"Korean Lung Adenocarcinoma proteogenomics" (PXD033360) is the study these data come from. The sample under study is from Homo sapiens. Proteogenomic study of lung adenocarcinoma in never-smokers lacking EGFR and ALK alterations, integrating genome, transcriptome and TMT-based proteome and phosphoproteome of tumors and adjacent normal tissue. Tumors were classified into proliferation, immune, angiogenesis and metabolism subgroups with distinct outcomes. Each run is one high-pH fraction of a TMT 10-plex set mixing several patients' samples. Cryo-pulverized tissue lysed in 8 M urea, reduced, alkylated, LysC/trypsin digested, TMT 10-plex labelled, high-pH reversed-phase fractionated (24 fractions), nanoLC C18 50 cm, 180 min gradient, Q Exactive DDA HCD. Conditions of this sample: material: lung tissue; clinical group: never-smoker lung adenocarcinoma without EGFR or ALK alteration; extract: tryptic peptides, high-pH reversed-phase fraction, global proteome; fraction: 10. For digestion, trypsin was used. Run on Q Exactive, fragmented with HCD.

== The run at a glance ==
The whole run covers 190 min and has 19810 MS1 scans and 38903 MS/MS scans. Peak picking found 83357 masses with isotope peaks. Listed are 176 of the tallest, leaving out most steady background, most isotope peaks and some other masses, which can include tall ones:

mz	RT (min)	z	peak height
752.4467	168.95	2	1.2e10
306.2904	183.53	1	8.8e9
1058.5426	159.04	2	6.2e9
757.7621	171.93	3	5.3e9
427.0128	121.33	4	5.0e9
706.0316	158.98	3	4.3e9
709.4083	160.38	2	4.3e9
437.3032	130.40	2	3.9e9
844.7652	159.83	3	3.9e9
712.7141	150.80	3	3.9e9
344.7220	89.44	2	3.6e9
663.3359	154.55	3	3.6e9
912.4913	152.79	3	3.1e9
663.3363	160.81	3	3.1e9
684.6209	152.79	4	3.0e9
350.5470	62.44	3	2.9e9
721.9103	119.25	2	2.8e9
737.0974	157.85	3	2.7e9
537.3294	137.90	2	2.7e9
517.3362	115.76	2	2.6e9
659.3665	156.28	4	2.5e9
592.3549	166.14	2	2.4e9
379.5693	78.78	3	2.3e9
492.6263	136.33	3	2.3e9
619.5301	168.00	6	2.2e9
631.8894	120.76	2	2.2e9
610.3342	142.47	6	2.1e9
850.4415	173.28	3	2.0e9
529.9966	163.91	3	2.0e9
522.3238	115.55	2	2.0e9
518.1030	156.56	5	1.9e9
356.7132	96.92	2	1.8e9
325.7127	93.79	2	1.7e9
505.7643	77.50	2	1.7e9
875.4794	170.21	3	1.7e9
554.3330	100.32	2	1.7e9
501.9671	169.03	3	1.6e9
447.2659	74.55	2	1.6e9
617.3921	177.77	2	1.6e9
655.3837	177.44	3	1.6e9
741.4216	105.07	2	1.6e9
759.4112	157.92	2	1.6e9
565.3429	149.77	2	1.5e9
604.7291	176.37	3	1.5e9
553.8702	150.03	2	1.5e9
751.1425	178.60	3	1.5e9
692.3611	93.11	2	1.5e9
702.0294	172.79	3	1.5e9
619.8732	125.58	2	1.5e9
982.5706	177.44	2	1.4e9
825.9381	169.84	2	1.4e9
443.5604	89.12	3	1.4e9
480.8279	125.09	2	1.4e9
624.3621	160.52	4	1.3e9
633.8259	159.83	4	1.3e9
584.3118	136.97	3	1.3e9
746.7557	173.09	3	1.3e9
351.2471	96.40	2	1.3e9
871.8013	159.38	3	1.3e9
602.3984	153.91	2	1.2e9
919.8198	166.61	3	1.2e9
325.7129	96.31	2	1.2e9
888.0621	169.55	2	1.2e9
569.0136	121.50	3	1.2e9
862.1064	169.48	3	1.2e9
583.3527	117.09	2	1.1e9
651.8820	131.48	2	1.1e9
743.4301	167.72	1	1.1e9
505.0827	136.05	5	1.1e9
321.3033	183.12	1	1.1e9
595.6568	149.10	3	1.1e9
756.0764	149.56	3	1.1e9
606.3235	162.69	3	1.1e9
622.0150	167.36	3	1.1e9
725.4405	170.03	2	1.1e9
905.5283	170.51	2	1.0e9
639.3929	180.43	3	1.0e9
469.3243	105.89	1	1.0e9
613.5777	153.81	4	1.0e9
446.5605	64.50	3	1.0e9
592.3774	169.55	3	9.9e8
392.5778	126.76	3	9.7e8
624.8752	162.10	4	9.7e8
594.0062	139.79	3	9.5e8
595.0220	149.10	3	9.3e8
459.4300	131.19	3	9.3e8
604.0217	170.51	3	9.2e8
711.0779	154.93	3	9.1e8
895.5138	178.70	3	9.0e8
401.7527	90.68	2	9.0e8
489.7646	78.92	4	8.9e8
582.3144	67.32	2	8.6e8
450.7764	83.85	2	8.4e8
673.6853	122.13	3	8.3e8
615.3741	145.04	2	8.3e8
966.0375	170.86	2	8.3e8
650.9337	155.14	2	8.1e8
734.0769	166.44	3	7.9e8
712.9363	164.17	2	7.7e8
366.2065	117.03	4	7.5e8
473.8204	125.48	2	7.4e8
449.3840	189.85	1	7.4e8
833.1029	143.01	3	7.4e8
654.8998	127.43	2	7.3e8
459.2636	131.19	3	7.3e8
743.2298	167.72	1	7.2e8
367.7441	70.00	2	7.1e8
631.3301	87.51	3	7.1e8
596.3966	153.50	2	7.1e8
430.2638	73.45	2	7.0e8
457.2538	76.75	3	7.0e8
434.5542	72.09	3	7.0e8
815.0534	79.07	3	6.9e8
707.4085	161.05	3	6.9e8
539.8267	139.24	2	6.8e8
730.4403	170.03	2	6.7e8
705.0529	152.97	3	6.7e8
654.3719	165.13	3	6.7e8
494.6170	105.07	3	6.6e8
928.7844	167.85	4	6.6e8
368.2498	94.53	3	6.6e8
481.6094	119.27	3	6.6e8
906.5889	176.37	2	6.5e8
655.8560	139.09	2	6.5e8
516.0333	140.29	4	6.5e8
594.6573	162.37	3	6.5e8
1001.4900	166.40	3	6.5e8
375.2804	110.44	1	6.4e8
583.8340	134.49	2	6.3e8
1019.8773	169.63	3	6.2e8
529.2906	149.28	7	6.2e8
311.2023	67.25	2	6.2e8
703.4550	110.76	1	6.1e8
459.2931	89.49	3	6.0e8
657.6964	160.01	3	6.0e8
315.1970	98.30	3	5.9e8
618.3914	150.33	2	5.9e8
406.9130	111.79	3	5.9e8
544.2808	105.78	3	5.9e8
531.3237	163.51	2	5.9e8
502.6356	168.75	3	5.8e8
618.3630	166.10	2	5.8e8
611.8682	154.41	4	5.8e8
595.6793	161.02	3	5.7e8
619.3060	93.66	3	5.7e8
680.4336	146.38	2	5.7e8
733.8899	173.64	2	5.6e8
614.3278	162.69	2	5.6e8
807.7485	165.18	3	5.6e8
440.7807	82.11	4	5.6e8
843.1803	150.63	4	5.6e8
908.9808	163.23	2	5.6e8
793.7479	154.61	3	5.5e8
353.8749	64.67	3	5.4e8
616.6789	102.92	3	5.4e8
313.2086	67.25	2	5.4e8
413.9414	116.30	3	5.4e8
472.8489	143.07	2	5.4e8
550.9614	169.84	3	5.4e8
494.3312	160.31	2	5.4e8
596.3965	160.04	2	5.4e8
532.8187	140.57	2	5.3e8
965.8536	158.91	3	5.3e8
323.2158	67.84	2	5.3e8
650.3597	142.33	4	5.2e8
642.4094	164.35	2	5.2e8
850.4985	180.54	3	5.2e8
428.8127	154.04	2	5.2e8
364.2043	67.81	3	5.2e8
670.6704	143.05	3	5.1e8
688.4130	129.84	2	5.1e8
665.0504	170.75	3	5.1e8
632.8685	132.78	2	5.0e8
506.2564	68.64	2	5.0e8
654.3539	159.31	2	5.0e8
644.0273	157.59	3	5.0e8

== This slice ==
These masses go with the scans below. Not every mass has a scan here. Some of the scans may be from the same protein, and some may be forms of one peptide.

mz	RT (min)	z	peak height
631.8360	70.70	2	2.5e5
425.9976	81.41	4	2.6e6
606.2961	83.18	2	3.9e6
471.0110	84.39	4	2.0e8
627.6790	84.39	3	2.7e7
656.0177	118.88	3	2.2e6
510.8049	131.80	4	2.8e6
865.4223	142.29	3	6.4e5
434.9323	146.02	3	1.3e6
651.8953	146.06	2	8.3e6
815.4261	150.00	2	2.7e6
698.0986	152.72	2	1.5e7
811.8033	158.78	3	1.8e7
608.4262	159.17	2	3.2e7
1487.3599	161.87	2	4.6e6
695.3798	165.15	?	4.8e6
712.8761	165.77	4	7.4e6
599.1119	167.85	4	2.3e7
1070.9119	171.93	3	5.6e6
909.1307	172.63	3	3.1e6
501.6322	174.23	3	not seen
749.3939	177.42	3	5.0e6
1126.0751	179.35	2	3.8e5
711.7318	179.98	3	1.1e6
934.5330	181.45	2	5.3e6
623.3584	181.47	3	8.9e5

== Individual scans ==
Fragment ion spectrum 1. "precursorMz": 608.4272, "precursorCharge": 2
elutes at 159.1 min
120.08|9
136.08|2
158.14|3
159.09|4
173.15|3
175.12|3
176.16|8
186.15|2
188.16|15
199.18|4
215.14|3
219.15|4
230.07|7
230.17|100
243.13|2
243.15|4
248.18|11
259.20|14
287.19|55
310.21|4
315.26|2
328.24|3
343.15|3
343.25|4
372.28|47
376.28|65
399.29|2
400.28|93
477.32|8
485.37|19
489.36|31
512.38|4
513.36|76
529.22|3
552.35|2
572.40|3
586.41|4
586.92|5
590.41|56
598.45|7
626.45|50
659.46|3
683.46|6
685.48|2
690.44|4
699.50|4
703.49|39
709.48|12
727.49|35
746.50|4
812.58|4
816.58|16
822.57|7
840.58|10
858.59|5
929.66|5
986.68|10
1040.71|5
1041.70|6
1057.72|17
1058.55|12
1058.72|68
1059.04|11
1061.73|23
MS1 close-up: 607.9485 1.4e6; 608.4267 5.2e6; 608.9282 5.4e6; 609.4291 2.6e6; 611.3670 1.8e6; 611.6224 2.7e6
Assignments:
376.28,y1
489.36,y2
590.41,y3
703.49,y4
816.58,y5
929.66,y6
287.19,b1
400.28,b2
513.36,b3
626.45,b4
727.49,b5
840.58,b6
572.40,y3-H2O
685.48,y4-H2O
709.48,b5-H2O
822.57,b6-H2O
259.20,a1
372.28,a2
485.37,a3
598.45,a4
699.50,a5
812.58,a6
215.14,int(LT)
230.17,tag ion
Candidates:
  [TMT6plex]-GLILTLK[TMT6plex] | near certain, 99%
From: Phenazine biosynthesis-like domain-containing protein (PBLD, P30039)

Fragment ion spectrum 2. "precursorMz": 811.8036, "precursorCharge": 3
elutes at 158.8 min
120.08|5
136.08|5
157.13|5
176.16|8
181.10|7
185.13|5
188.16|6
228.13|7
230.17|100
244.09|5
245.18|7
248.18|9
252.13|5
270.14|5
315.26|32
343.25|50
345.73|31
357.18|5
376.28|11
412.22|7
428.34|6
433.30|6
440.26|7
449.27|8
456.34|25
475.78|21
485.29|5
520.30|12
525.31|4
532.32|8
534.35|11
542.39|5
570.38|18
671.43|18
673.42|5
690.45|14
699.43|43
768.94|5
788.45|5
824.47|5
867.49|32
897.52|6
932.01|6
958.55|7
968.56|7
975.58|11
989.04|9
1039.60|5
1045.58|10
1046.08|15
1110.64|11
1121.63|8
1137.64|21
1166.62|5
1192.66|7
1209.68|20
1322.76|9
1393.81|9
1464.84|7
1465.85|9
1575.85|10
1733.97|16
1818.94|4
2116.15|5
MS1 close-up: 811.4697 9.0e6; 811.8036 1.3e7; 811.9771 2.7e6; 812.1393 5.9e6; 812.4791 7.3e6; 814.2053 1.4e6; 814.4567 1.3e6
Assignments:
376.28,y1
433.30,y2
534.35,y3
690.45,y4
345.73,y4++
975.58,y7
1209.68,y9
1322.76,y10
1393.81,y11
1464.84,y12
1733.97,y15
867.49,y15++
932.01,y16++
989.04,y17++
1045.58,y18++
343.25,b1
456.34,b2
570.38,b3
699.43,b4
897.52,b6
968.56,b7
1039.60,b8
1110.64,b9
673.42,y4-NH3
788.45,y5-NH3
958.55,y7-NH3
1121.63,y8-NH3
1192.66,y9-NH3
315.26,a1
428.34,a2
542.39,a3
671.43,a4
157.13,int(AI-CO)
185.13,int(AI)
228.13,int(IN)
244.09,int(NE)
252.13,int(PTA-H2O)
270.14,int(PTA)
357.18,int(INE)
412.22,int(PTAAA)
525.31,int(PTAAAI)
136.08,imm Y
230.17,tag ion
1046.08,y18++ M+1
1465.85,y12 M+1
Candidates:
  [TMT6plex]-IINEPTAAAIAYGLDRTGK[TMT6plex] picked at isotope +1 | near certain, 99%
From: Heat shock 70 kDa protein 1A (HSPA1A, P0DMV8)

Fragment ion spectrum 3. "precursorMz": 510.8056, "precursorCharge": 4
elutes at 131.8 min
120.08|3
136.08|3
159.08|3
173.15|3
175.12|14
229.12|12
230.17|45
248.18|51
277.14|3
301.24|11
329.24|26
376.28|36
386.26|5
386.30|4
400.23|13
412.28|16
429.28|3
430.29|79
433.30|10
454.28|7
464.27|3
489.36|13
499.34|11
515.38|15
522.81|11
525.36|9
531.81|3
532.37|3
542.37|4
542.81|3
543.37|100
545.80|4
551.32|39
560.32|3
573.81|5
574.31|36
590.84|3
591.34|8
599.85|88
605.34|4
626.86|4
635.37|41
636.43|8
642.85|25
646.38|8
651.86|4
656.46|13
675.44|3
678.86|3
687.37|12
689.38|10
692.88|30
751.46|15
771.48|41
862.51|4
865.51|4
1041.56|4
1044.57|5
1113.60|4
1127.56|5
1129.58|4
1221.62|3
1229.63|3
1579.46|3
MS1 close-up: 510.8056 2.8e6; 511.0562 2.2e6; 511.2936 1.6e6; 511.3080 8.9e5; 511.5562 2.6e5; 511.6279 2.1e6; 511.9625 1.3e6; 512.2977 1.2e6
Assignments:
376.28,y1
489.36,y2
636.43,y3
751.46,y4
454.28,y5++
522.81,y6++
551.32,y7++
599.85,y8++
400.23,y8+++
635.37,y9++
692.88,y10++
329.24,b1
430.29,b2
543.37,b3
656.46,b4
771.48,b5
542.81,y7-NH3++
590.84,y8-H2O++
591.34,y8-NH3++
626.86,y9-NH3++
412.28,b2-H2O
525.36,b3-H2O
301.24,a1
515.38,a3
229.12,int(ID)
120.08,imm F
230.17,tag ion
Candidates:
  [TMT6plex]-VTIIDAPGHRDFIK[TMT6plex] | near certain, 99%
From: Elongation factor 1-alpha 1 (EEF1A1, P68104) (or a close relative)

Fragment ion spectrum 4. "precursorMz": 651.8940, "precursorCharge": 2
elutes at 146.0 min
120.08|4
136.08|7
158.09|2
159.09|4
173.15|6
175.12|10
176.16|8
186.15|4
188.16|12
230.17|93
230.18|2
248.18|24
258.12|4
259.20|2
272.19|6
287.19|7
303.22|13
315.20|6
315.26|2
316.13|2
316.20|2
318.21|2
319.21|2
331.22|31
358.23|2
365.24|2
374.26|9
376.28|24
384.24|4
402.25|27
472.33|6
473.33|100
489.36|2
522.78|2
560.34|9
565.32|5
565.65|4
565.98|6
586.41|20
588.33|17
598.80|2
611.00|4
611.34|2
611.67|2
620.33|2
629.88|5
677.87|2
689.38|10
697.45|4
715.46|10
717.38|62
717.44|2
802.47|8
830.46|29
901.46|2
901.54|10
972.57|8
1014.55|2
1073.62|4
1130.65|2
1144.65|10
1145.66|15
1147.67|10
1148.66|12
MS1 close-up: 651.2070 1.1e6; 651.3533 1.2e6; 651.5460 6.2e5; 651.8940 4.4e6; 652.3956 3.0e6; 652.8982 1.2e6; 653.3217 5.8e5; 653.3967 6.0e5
Assignments:
376.28,y1
473.33,y2
586.41,y3
715.46,y4
358.23,y4++
901.54,y5
972.57,y6
331.22,b1
402.25,b2
588.33,b3
717.38,b4
830.46,b5
697.45,y4-H2O
384.24,b2-H2O
303.22,a1
374.26,a2
560.34,a3
689.38,a4
802.47,a5
258.12,int(AW)
316.13,int(WE)
159.09,imm W
230.17,tag ion
Candidates:
  [TMT6plex]-TAWELPK[TMT6plex] | near certain, 99%
From: Mitogen-activated protein kinase 13 (MAPK13, O15264)

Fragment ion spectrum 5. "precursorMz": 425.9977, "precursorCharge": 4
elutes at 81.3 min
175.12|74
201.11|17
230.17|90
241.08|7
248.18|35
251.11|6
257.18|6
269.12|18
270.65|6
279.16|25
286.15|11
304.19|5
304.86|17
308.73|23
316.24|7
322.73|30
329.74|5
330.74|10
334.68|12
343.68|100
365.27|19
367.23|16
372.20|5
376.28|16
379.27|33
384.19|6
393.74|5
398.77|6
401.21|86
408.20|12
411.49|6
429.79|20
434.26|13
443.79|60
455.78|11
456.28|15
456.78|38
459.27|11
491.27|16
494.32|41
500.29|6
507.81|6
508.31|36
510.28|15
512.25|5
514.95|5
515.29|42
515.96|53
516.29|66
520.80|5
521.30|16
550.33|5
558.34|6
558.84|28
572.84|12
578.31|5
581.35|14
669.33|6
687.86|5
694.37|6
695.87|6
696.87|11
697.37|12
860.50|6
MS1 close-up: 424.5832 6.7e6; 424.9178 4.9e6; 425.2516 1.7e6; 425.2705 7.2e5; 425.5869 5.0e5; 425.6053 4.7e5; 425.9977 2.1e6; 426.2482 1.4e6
Assignments:
175.12,y1
401.21,y3
201.11,y3++
279.16,y4++
343.68,y5++
408.20,y6++
322.73,b2++
379.27,b3++
443.79,b4++
508.31,b5++
572.84,b6++
434.26,b7+++
286.15,y2-H2O
384.19,y3-NH3
270.65,y4-NH3++
669.33,y5-NH3
334.68,y5-H2O++
512.25,int(EQ[Deamidated]RP)
230.17,tag ion
Candidates:
  [TMT6plex]-GK[TMT6plex]LEEQ[Deamidated]RPER | near certain, 98%
From: Translationally-controlled tumor protein (TPT1, P13693)

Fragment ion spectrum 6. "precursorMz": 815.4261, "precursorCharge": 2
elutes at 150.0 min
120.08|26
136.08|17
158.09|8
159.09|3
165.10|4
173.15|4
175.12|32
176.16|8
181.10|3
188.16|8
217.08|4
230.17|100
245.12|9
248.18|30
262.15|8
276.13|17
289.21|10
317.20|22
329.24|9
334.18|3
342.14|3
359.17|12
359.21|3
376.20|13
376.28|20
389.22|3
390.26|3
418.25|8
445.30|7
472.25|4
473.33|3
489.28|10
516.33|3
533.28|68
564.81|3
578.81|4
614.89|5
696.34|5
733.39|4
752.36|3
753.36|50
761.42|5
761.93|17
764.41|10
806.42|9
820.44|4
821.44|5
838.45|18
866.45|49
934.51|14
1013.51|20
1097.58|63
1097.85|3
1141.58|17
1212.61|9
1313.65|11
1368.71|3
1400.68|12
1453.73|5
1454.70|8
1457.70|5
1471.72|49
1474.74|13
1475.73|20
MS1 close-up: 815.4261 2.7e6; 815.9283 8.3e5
Assignments:
175.12,y1
262.15,y2
376.20,y3
489.28,y4
764.41,y6
934.51,y8
1097.58,y9
1212.61,y10
1313.65,y11
317.20,b1
418.25,b2
533.28,b3
696.34,b4
753.36,b5
866.45,b6
1013.51,b7
1141.58,b8
1368.71,b10
158.09,y1-NH3
245.12,y2-NH3
359.17,y3-NH3
472.25,y4-NH3
289.21,a1
390.26,a2
838.45,a6
806.42,precursor-H2O++
217.08,int(TD)
276.13,int(FQ)
334.18,int(YGI)
389.22,int(IFQ)
120.08,imm F
136.08,imm Y
230.17,tag ion
Candidates:
  [TMT6plex]-STDYGIFQINSR | near certain, 99%
From: Lysozyme C (LYZ, P61626)

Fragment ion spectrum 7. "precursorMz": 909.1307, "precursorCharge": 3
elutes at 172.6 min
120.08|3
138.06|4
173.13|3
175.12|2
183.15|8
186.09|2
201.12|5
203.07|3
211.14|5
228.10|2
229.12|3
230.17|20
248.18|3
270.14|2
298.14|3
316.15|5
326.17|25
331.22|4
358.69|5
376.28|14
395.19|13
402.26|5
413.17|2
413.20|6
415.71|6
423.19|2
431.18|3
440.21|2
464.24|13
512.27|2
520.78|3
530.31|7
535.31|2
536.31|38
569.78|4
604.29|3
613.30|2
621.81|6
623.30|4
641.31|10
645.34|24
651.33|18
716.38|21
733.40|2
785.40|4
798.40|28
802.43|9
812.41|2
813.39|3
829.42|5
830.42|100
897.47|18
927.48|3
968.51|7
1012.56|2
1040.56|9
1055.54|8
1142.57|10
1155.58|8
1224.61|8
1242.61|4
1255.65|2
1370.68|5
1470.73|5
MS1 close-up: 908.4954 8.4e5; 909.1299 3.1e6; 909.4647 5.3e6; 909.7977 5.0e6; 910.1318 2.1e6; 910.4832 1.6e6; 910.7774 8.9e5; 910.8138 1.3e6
Assignments:
376.28,y1
536.31,y2
651.33,y3
326.17,y3++
798.40,y4
897.47,y5
968.51,y6
1055.54,y7
1142.57,y8
1255.65,y9
1370.68,y10
331.22,b1
402.26,b2
530.31,b3
645.34,b4
716.38,b5
830.42,b6
927.48,b7
1040.56,b8
1155.58,b9
1242.61,b10
1470.73,b12
812.41,b6-H2O
813.39,b6-NH3
1224.61,b10-H2O
802.43,a6
1012.56,a8
173.13,int(SI-CO)
183.15,int(PL-CO)
186.09,int(AN)
201.12,int(SI)
203.07,int(DS)
211.14,int(PL)
229.12,int(LD)
298.14,int(LDS-H2O)
316.15,int(LDS)
413.20,int(PLDS)
431.18,int(DSID)
440.21,int(NPLD)
641.31,int(PLDSID)
120.08,imm F
230.17,tag ion
Candidates:
  [TMT6plex]-TAQDANPLDSIDLSSAVFDC[Carbamidomethyl]K[TMT6plex] | near certain, 99%
From: TBC1 domain family member 2A (TBC1D2, Q9BYX2)

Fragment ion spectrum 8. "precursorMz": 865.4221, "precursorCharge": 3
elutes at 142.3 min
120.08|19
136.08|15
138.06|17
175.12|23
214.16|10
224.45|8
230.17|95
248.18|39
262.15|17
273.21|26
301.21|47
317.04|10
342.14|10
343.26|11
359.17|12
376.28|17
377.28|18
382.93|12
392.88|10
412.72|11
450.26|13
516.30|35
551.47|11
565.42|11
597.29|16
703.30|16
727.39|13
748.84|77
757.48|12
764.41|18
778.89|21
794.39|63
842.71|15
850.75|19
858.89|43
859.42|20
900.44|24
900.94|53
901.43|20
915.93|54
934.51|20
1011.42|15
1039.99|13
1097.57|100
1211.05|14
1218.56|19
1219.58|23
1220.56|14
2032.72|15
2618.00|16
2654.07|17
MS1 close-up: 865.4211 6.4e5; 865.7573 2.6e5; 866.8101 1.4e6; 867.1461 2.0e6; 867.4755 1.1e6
Assignments:
175.12,y1
262.15,y2
764.41,y6
934.51,y8
1097.57,y9
778.89,y13++
900.44,y16++
301.21,b1
516.30,b3
794.39,b5
597.29,b9++
748.84,b12++
858.89,b14++
359.17,y3-NH3
273.21,a1
859.42,precursor-NH3+++
120.08,imm F
136.08,imm Y
230.17,tag ion
900.94,y16++ M+1
Candidates:
  [TMT6plex]-ATNYN[Deamidated]AGDRSTDYGIFQINSR picked at isotope +1 | very likely, 90%
From: Lysozyme C (LYZ, P61626)

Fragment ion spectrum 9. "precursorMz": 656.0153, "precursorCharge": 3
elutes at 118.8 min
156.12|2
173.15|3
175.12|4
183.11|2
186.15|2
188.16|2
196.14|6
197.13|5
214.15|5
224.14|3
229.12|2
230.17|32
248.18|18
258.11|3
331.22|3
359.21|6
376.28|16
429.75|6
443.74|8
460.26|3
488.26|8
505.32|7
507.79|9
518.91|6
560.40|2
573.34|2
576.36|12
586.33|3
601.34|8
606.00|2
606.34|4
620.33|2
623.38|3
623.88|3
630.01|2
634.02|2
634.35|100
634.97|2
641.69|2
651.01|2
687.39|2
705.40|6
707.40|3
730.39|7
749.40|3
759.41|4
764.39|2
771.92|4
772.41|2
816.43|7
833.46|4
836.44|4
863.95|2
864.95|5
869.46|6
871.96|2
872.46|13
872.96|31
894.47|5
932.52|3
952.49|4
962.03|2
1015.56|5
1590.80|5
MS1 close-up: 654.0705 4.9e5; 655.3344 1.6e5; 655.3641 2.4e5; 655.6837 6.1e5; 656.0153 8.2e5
Assignments:
376.28,y1
505.32,y2
576.36,y3
705.40,y4
833.46,y5
932.52,y6
359.21,b1
488.26,b2
601.34,b3
730.39,b4
443.74,b5++
687.39,y4-H2O
816.43,y5-NH3
1015.56,y7-CH4SO
869.46,b5-NH3
331.22,a1
460.26,a2
573.34,a3
634.35,precursor-CH4SO+++
230.17,tag ion
Candidates:
  [TMT6plex]-EEIERM[Oxidation]VQEAEK[TMT6plex] picked at isotope +1 | near certain, 99%
From: Heat shock 70 kDa protein 1A (HSPA1A, P0DMV8)

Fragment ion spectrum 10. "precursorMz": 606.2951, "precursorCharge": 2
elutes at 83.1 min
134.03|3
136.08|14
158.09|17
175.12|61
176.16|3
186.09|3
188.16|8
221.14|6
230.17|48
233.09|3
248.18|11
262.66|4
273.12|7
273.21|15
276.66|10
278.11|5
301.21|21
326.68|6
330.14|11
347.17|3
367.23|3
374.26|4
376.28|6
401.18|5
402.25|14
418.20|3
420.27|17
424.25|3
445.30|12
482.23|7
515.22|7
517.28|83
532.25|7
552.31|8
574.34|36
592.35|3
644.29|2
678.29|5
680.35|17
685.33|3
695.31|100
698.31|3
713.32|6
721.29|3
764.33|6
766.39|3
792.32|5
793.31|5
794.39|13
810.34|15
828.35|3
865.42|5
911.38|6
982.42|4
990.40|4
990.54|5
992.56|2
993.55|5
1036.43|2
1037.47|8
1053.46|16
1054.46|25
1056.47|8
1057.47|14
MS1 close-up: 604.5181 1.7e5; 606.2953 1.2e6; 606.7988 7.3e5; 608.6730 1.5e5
Assignments:
175.12,y1
347.17,y3
418.20,y4
532.25,y5
695.31,y6
810.34,y7
911.38,y8
301.21,b1
402.25,b2
517.28,b3
680.35,b4
794.39,b5
865.42,b6
1037.47,b8
158.09,y1-NH3
273.12,y2-NH3
330.14,y3-NH3
401.18,y4-NH3
515.22,y5-NH3
678.29,y6-NH3
792.32,y7-H2O
793.31,y7-NH3
273.21,a1
374.26,a2
766.39,a5
186.09,int(NA)
278.11,int(YN)
136.08,imm Y
230.17,tag ion
Candidates:
  [TMT6plex]-ATN[Deamidated]YNAGDR | near certain, 99%
From: Lysozyme C (LYZ, P61626)

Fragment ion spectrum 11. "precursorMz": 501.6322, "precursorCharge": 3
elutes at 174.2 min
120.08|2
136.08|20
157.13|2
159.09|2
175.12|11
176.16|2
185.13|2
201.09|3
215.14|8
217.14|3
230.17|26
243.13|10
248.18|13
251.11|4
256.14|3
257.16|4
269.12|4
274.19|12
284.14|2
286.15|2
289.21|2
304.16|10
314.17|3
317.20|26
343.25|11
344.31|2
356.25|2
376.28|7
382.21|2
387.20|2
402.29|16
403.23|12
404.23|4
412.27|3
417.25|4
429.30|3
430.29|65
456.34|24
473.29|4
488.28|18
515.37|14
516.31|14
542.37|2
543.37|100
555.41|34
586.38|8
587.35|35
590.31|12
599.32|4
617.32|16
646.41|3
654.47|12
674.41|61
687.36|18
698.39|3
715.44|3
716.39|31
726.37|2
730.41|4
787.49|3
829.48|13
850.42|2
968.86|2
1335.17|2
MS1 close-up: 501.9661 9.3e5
Assignments:
274.19,y2
403.23,y3
516.31,y4
587.35,y5
716.39,y6
829.48,y7
317.20,b1
430.29,b2
543.37,b3
674.41,b4
787.49,b5
257.16,y2-NH3
698.39,y6-H2O
412.27,b2-H2O
289.21,a1
402.29,a2
515.37,a3
646.41,a4
157.13,int(AL-CO)
185.13,int(AL)
201.09,int(EA)
215.14,int(LE-CO)
243.13,int(LE)
286.15,int(ER)
314.17,int(LEA)
230.17,tag ion
Candidates:
  [TMT6plex]-SIIMLEALERV | near certain, 99%
From: Putative small nuclear ribonucleoprotein G-like protein 15 (SNRPGP15, A8MWD9) (or a close relative)

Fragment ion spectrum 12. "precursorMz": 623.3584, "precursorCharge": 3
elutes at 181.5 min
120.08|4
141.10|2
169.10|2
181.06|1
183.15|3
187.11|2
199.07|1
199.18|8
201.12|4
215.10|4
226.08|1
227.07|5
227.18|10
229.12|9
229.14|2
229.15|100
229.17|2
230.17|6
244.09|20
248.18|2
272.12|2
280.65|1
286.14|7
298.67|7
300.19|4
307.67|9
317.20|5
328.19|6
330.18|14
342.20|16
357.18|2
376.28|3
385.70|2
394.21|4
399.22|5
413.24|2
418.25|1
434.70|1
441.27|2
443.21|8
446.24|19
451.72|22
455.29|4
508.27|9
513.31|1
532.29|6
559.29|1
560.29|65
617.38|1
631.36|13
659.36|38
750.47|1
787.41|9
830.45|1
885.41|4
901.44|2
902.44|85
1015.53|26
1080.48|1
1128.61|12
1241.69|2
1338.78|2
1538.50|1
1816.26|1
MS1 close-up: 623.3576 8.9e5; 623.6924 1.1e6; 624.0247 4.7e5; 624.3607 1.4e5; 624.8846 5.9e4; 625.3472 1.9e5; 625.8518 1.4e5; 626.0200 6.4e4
Assignments:
229.15,y2
300.19,y3
317.20,b1
446.24,b2
560.29,b3
659.36,b4
787.41,b5
902.44,b6
1015.53,b7
1128.61,b8
1241.69,b9
885.41,b6-NH3
418.25,a2
532.29,a3
631.36,a4
141.10,int(AP-CO)
169.10,int(AP)
187.11,int(DV-CO)
199.18,int(LL-CO)
201.12,int(DL-CO)
215.10,int(DV)
226.08,int(EN-H2O)
227.18,int(LL)
229.12,int(DL)
244.09,int(EN)
286.14,int(DVA)
328.19,int(LDV)
342.20,int(DLL)
357.18,int(QDL)
399.22,int(LDVA)
441.27,int(LLDV)
455.29,int(DLLL)
230.17,tag ion
Candidates:
  [TMT6plex]-SENVQDLLLLDVAPL | near certain, 99%
From: Heat shock 70 kDa protein 1A (HSPA1A, P0DMV8)

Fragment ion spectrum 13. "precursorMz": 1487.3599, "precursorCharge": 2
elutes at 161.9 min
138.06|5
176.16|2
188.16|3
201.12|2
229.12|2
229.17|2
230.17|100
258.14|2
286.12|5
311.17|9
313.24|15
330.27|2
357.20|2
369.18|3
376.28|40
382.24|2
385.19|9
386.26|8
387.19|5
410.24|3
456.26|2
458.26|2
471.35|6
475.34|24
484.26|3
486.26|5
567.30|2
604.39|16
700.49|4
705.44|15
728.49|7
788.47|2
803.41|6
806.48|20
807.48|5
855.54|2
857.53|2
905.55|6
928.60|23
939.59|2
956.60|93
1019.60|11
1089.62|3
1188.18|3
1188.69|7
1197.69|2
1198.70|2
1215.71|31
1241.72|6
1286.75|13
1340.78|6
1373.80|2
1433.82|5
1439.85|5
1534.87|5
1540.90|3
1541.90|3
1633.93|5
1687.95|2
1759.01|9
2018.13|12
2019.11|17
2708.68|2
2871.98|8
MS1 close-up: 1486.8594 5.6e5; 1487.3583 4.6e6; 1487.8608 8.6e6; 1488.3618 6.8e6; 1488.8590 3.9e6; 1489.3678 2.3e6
Assignments:
376.28,y1
475.34,y2
604.39,y3
705.44,y4
806.48,y5
905.55,y6
1019.60,y7
1215.71,y9
1286.75,y10
1433.82,y11
1534.87,y12
1633.93,y13
2018.13,y17
1188.18,y18++
229.12,b2
387.19,b4
486.26,b5
956.60,b7
1241.72,b10
1340.78,b11
1439.85,b12
1540.90,b13
1687.95,b14
1759.01,b15
788.47,y5-H2O
369.18,b4-H2O
201.12,a2
458.26,a5
928.60,a7
258.14,int(TGV)
286.12,int(PGM)
311.17,int(PVN)
385.19,int(PGMV)
410.24,int(PVNV)
471.35,int(LK[TMT6plex])
484.26,int(PGMVV)
230.17,tag ion
1541.90,b13 M+1
Candidates:
  VETGVLK[TMT6plex]PGMVVTFAPVNVTTEVK[TMT6plex] | near certain, 99%
From: Elongation factor 1-alpha 1 (EEF1A1, P68104) (or a close relative)

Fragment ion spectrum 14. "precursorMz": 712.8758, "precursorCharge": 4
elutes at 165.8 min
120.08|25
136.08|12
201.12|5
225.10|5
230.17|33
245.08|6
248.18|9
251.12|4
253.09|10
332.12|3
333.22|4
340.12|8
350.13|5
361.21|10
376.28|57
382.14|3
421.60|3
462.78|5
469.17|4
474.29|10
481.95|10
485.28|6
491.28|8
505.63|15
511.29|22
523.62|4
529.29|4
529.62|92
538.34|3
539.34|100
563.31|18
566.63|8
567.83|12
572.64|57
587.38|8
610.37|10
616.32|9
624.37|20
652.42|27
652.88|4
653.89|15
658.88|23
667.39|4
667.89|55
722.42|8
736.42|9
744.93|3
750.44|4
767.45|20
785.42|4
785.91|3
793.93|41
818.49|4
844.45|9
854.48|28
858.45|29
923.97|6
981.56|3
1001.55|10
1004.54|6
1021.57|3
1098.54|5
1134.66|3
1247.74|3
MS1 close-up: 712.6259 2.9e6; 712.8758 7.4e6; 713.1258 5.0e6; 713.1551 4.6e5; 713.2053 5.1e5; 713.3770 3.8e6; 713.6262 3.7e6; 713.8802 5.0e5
Assignments:
376.28,y1
539.34,y2
652.42,y3
767.45,y4
854.48,y5
1001.55,y6
361.21,b1
474.29,b2
587.38,b3
750.44,b4
1021.57,b6
511.29,b6++
1134.66,b7
567.83,b7++
1247.74,b8
624.37,b8++
667.89,b9++
736.42,b10++
491.28,b10+++
793.93,b11++
529.62,b11+++
858.45,b12++
572.64,b12+++
923.97,b13++
616.32,b13+++
1098.54,b16++
1004.54,b6-NH3
658.88,b9-H2O++
785.42,b11-NH3++
333.22,a1
201.12,int(IS)
225.10,int(SH)
245.08,int(DE)
253.09,int(HD)
332.12,int(FSD-H2O)
340.12,int(SHD)
350.13,int(FSD)
382.14,int(HDE)
469.17,int(SHDE)
120.08,imm F
136.08,imm Y
230.17,tag ion
Candidates:
  [TMT6plex]-MIIYRDLISHDEMFSDIYK[TMT6plex] picked at isotope +1 | near certain, 99%
From: Translationally-controlled tumor protein (TPT1, P13693)

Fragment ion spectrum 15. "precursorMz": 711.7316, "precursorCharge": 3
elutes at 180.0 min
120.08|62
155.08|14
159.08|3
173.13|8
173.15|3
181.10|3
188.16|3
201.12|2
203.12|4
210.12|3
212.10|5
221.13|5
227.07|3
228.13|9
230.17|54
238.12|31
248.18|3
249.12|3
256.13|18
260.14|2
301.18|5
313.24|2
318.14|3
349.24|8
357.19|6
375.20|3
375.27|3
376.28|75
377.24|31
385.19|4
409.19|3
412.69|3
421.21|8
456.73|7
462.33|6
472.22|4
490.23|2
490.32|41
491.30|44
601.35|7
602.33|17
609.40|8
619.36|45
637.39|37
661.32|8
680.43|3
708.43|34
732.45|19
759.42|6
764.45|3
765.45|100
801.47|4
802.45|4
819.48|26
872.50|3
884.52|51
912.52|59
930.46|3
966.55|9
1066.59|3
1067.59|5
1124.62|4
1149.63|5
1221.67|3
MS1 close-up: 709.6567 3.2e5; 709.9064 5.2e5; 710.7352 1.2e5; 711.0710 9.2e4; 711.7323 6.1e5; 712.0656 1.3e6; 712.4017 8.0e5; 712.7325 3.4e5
Assignments:
376.28,y1
491.30,y2
619.36,y3
732.45,y4
819.48,y5
966.55,y6
1067.59,y7
1124.62,y8
1221.67,y9
377.24,b1
490.32,b2
637.39,b3
708.43,b4
765.45,b5
912.52,b6
1066.59,b8
601.35,y3-H2O
602.33,y3-NH3
301.18,y3-H2O++
801.47,y5-H2O
802.45,y5-NH3
1149.63,b9-H2O
349.24,a1
462.33,a2
609.40,a3
680.43,a4
884.52,a6
155.08,int(PG)
159.08,int(GT)
173.13,int(SL-CO)
201.12,int(SL)
221.13,int(TF-CO)
238.12,int(PGT-H2O)
249.12,int(TF)
256.13,int(PGT)
490.23,int(PGTFS)
120.08,imm F
230.17,tag ion
Candidates:
  [TMT6plex]-FLFAGFPGTFSLQDK[TMT6plex] | near certain, 99%
From: Intermembrane lipid transfer protein VPS13D (VPS13D, Q5THJ4)

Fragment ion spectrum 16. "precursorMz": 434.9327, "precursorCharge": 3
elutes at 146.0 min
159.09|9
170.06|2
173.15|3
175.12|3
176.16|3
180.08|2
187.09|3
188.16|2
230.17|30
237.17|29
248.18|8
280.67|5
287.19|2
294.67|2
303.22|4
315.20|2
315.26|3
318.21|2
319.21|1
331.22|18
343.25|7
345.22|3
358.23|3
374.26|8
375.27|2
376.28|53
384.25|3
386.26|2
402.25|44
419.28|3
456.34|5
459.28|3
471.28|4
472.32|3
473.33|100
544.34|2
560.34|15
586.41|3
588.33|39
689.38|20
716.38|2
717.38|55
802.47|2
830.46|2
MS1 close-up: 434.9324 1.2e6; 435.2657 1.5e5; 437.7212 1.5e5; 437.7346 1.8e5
The same neutral mass as scan 4, in a different charge state and at about the same time. Recurring here: that scan's b2, b3, b4, b5, y1, y2, y3 and y4++.
Assignments:
376.28,y1
473.33,y2
237.17,y2++
586.41,y3
358.23,y4++
331.22,b1
402.25,b2
588.33,b3
717.38,b4
830.46,b5
384.25,b2-H2O
303.22,a1
374.26,a2
560.34,a3
689.38,a4
802.47,a5
159.09,imm W
230.17,tag ion
Candidates:
  [TMT6plex]-TAWELPK[TMT6plex] | near certain, 99%
From: Mitogen-activated protein kinase 13 (MAPK13, O15264)

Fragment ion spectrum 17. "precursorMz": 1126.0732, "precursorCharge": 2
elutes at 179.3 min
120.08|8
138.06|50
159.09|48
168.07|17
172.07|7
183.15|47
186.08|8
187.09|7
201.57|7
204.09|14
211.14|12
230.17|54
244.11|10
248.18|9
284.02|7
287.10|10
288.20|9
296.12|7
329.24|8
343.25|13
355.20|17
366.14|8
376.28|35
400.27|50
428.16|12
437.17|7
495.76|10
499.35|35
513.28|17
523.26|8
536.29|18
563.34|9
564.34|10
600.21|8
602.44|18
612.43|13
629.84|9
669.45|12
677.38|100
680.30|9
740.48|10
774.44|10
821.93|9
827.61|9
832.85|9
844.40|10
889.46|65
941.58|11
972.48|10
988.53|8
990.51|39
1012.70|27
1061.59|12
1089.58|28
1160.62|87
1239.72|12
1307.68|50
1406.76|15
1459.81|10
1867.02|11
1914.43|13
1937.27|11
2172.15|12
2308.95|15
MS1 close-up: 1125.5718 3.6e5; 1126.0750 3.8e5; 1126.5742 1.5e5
Assignments:
343.25,b1
400.27,b2
563.34,b3
677.38,b4
774.44,b5
889.46,b6
990.51,b7
1089.58,b8
1160.62,b9
1307.68,b10
1406.76,b11
287.10,y3-H2O
172.07,int(NG)
183.15,int(PI-CO)
211.14,int(PI)
244.11,int(GW)
355.20,int(PISG)
120.08,imm F
159.09,imm W
230.17,tag ion
Candidates:
  [TMT6plex]-IGYNPDTVAFVPISGWNGD | very likely, 90%
From: Elongation factor 1-alpha 1 (EEF1A1, P68104) (or a close relative)

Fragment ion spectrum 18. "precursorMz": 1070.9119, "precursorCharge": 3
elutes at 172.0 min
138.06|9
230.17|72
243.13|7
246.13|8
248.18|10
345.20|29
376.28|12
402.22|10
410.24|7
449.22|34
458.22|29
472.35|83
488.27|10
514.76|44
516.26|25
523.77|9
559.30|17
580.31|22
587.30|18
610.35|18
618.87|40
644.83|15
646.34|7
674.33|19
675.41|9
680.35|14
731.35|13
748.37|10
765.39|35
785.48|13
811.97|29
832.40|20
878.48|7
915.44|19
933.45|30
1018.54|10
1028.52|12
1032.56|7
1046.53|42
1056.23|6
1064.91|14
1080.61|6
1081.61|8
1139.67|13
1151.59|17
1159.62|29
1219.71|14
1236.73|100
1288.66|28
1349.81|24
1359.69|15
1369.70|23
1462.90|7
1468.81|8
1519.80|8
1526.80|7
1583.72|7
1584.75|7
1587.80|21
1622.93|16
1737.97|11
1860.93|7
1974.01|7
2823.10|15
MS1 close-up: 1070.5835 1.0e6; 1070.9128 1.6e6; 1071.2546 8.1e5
Assignments:
345.20,b1
402.22,b2
516.26,b3
587.30,b4
674.33,b5
731.35,b6
832.40,b7
933.45,b8
1046.53,b9
1159.62,b10
1288.66,b11
1359.69,b12
1587.80,b14
1860.93,b16
1974.01,b17
1369.70,b24++
1219.71,y9-H2O
610.35,y9-H2O++
915.44,b8-H2O
1028.52,b9-H2O
488.27,a3
559.30,a4
646.34,a5
1018.54,a9
1064.91,precursor-H2O+++
230.17,tag ion
Candidates:
  [TMT6plex]-DGNASGTTLLEALDC[Carbamidomethyl]ILPPTRPTDK[TMT6plex]P | near certain, 99%
From: Elongation factor 1-alpha 1 (EEF1A1, P68104) (or a close relative)

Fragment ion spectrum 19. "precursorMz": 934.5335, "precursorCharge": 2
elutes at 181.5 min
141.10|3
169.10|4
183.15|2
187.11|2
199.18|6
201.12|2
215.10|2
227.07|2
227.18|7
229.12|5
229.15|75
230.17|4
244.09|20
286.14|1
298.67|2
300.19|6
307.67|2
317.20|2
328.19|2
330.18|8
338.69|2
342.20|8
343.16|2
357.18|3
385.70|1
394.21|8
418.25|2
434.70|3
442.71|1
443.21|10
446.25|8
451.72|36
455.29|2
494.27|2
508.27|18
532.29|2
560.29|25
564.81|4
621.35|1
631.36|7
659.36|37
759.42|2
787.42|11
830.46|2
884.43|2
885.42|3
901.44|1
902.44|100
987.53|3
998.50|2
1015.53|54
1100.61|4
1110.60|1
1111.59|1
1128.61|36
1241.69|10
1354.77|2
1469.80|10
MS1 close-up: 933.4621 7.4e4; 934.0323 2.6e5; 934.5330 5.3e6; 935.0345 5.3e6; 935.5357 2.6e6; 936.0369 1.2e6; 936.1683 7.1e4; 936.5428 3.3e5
Same neutral mass as scan 12, at another charge and at about the same time. The peaks in common include that scan's b4, b5, b6, b7, b8, b9, y2 and y3.
Assignments:
229.15,y2
300.19,y3
317.20,b1
446.25,b2
560.29,b3
659.36,b4
787.42,b5
902.44,b6
1015.53,b7
1128.61,b8
1241.69,b9
1354.77,b10
1469.80,b11
884.43,b6-H2O
885.42,b6-NH3
998.50,b7-NH3
1110.60,b8-H2O
1111.59,b8-NH3
418.25,a2
532.29,a3
631.36,a4
759.42,a5
987.53,a7
1100.61,a8
141.10,int(AP-CO)
169.10,int(AP)
187.11,int(DV-CO)
199.18,int(LL-CO)
201.12,int(DL-CO)
215.10,int(DV)
227.18,int(LL)
229.12,int(DL)
244.09,int(EN)
286.14,int(DVA)
328.19,int(LDV)
342.20,int(DLL)
343.16,int(ENV)
357.18,int(QDL)
455.29,int(DLLL)
230.17,tag ion
Candidates:
  [TMT6plex]-SENVQDLLLLDVAPL | near certain, 99%
From: Heat shock 70 kDa protein 1A (HSPA1A, P0DMV8)

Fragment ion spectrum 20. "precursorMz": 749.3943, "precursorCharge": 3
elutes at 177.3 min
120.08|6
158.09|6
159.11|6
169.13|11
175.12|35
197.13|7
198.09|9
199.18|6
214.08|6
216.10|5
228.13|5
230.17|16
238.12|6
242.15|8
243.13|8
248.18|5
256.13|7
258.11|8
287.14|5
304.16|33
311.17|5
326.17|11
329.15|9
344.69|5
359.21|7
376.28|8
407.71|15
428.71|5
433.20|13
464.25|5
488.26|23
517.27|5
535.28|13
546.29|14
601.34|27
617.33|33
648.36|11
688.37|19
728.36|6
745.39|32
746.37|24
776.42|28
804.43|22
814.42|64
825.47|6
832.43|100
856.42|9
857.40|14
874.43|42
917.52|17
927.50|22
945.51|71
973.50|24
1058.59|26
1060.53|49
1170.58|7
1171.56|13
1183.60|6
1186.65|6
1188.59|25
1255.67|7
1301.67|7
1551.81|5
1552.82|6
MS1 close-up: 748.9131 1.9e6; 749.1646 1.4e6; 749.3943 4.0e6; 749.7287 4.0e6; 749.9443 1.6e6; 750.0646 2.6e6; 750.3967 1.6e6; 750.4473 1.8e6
Assignments:
175.12,y1
304.16,y2
433.20,y3
546.29,y4
617.33,y5
746.37,y6
874.43,y7
973.50,y8
1060.53,y9
1188.59,y10
1301.67,y11
359.21,b1
488.26,b2
601.34,b3
688.37,b4
745.39,b5
832.43,b6
945.51,b7
1058.59,b8
1186.65,b9
158.09,y1-NH3
287.14,y2-NH3
728.36,y6-H2O
856.42,y7-H2O
857.40,y7-NH3
428.71,y7-H2O++
1170.58,y10-H2O
1171.56,y10-NH3
814.42,b6-H2O
927.50,b7-H2O
1255.67,b10-H2O
804.43,a6
917.52,a7
198.09,int(QS-H2O)
216.10,int(QS)
228.13,int(VQ)
242.15,int(LQ)
243.13,int(EL)
258.11,int(QE)
329.15,int(QEA)
230.17,tag ion
Candidates:
  [TMT6plex]-EELSGSLLQSVQEALEER | near certain, 99%
From: Mitogen-activated protein kinase kinase kinase kinase 2 (MAP4K2, Q12851)

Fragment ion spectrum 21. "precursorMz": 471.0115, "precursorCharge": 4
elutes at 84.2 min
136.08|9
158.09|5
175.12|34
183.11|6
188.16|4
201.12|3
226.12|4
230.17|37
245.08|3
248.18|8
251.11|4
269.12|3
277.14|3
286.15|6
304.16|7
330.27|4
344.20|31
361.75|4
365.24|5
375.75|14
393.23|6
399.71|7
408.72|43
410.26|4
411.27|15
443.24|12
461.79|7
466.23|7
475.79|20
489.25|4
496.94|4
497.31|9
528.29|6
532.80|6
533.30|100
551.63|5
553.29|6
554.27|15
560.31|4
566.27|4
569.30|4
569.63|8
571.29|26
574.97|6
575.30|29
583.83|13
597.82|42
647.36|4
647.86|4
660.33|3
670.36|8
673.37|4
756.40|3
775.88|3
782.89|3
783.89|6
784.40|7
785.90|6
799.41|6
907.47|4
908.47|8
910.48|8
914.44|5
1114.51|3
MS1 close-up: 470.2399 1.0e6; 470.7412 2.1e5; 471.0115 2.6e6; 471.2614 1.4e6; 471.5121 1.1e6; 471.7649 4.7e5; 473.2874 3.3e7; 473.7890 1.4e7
Assignments:
175.12,y1
304.16,y2
344.20,y5++
408.72,y6++
466.23,y7++
566.27,y9++
496.94,y10+++
393.23,b1
375.75,b2++
411.27,b3++
475.79,b4++
533.30,b5++
597.82,b6++
647.36,b7++
158.09,y1-NH3
286.15,y2-H2O
443.24,y3-NH3
571.29,y4-NH3
670.36,y5-NH3
799.41,y6-NH3
399.71,y6-H2O++
914.44,y7-NH3
1114.51,y9-NH3
365.24,a1
245.08,int(ED)
673.37,int(K[TMT6plex]AED)
136.08,imm Y
230.17,tag ion
647.86,b7++ M+1
Candidates:
  [TMT6plex]-YK[TMT6plex]AEDEVQRER | near certain, 99%
From: Heat shock 70 kDa protein 1A (HSPA1A, P0DMV8)

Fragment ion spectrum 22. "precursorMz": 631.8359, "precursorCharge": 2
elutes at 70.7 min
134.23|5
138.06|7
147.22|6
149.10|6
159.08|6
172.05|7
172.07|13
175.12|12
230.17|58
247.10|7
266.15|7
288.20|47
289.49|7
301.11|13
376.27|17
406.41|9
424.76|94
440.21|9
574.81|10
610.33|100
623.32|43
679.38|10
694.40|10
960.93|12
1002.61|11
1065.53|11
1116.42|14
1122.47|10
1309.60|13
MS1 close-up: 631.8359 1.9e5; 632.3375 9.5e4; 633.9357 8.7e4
Assignments: no assignments
Candidates: no reliable match

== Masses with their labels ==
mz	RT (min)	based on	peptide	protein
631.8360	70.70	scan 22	unassigned	-
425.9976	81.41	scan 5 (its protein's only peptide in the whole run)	[TMT6plex]-GK[TMT6plex]LEEQ[Deamidated]RPER	TPT1 (rests on one peptide)
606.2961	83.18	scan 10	[TMT6plex]-ATN[Deamidated]YNAGDR	LYZ
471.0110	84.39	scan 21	[TMT6plex]-YK[TMT6plex]AEDEVQRER	HSPA1A
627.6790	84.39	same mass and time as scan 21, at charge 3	[TMT6plex]-YK[TMT6plex]AEDEVQRER	HSPA1A
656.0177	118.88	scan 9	[TMT6plex]-EEIERM[Oxidation]VQEAEK[TMT6plex] picked at isotope +1	HSPA1A
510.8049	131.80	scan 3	[TMT6plex]-VTIIDAPGHRDFIK[TMT6plex]	EEF1A1 (or a close relative)
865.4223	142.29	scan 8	[TMT6plex]-ATNYN[Deamidated]AGDRSTDYGIFQINSR picked at isotope +1	LYZ
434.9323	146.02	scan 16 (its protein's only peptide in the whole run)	[TMT6plex]-TAWELPK[TMT6plex]	MAPK13 (rests on one peptide)
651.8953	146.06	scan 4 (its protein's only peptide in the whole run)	[TMT6plex]-TAWELPK[TMT6plex]	MAPK13 (rests on one peptide)
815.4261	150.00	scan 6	[TMT6plex]-STDYGIFQINSR	LYZ
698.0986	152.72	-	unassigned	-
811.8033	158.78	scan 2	[TMT6plex]-IINEPTAAAIAYGLDRTGK[TMT6plex] picked at isotope +1	HSPA1A
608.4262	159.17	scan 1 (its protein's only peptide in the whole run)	[TMT6plex]-GLILTLK[TMT6plex]	PBLD (rests on one peptide)
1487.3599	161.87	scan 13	VETGVLK[TMT6plex]PGMVVTFAPVNVTTEVK[TMT6plex]	EEF1A1 (or a close relative)
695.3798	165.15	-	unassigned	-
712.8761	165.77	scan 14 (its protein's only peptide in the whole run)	[TMT6plex]-MIIYRDLISHDEMFSDIYK[TMT6plex] picked at isotope +1	TPT1 (rests on one peptide)
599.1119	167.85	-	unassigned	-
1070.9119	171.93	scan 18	[TMT6plex]-DGNASGTTLLEALDC[Carbamidomethyl]ILPPTRPTDK[TMT6plex]P	EEF1A1 (or a close relative)
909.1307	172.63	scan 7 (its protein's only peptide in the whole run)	[TMT6plex]-TAQDANPLDSIDLSSAVFDC[Carbamidomethyl]K[TMT6plex]	TBC1D2 (rests on one peptide)
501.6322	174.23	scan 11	[TMT6plex]-SIIMLEALERV	SNRPGP15 (or a close relative)
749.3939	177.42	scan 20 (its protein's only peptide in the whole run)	[TMT6plex]-EELSGSLLQSVQEALEER	MAP4K2 (rests on one peptide)
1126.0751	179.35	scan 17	[TMT6plex]-IGYNPDTVAFVPISGWNGD	EEF1A1 (or a close relative)
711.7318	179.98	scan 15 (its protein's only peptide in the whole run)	[TMT6plex]-FLFAGFPGTFSLQDK[TMT6plex]	VPS13D (rests on one peptide)
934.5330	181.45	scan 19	[TMT6plex]-SENVQDLLLLDVAPL	HSPA1A
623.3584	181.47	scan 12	[TMT6plex]-SENVQDLLLLDVAPL	HSPA1A

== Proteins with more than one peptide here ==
- Scans 2, 9, 12, 19 and 21: 4 peptides of Heat shock 70 kDa protein 1A (HSPA1A, P0DMV8). These scans cover residues 172-190, 385-399 and 513-535 of its 641 residues.
- Scans 3, 13, 17 and 18: 4 peptides of Elongation factor 1-alpha 1 (EEF1A1, P68104). These scans cover residues 87-100, 181-199, 220-245 and 267-290 of its 462 residues. Each could also come from a close relative.
- Scans 5 and 14: 2 peptides of Translationally-controlled tumor protein (TPT1, P13693). These scans cover residues 1-19 and 101-110 of its 172 residues.
- Scans 6, 8 and 10: 3 peptides of Lysozyme C (LYZ, P61626). These scans cover residues 60-80 of its 148 residues.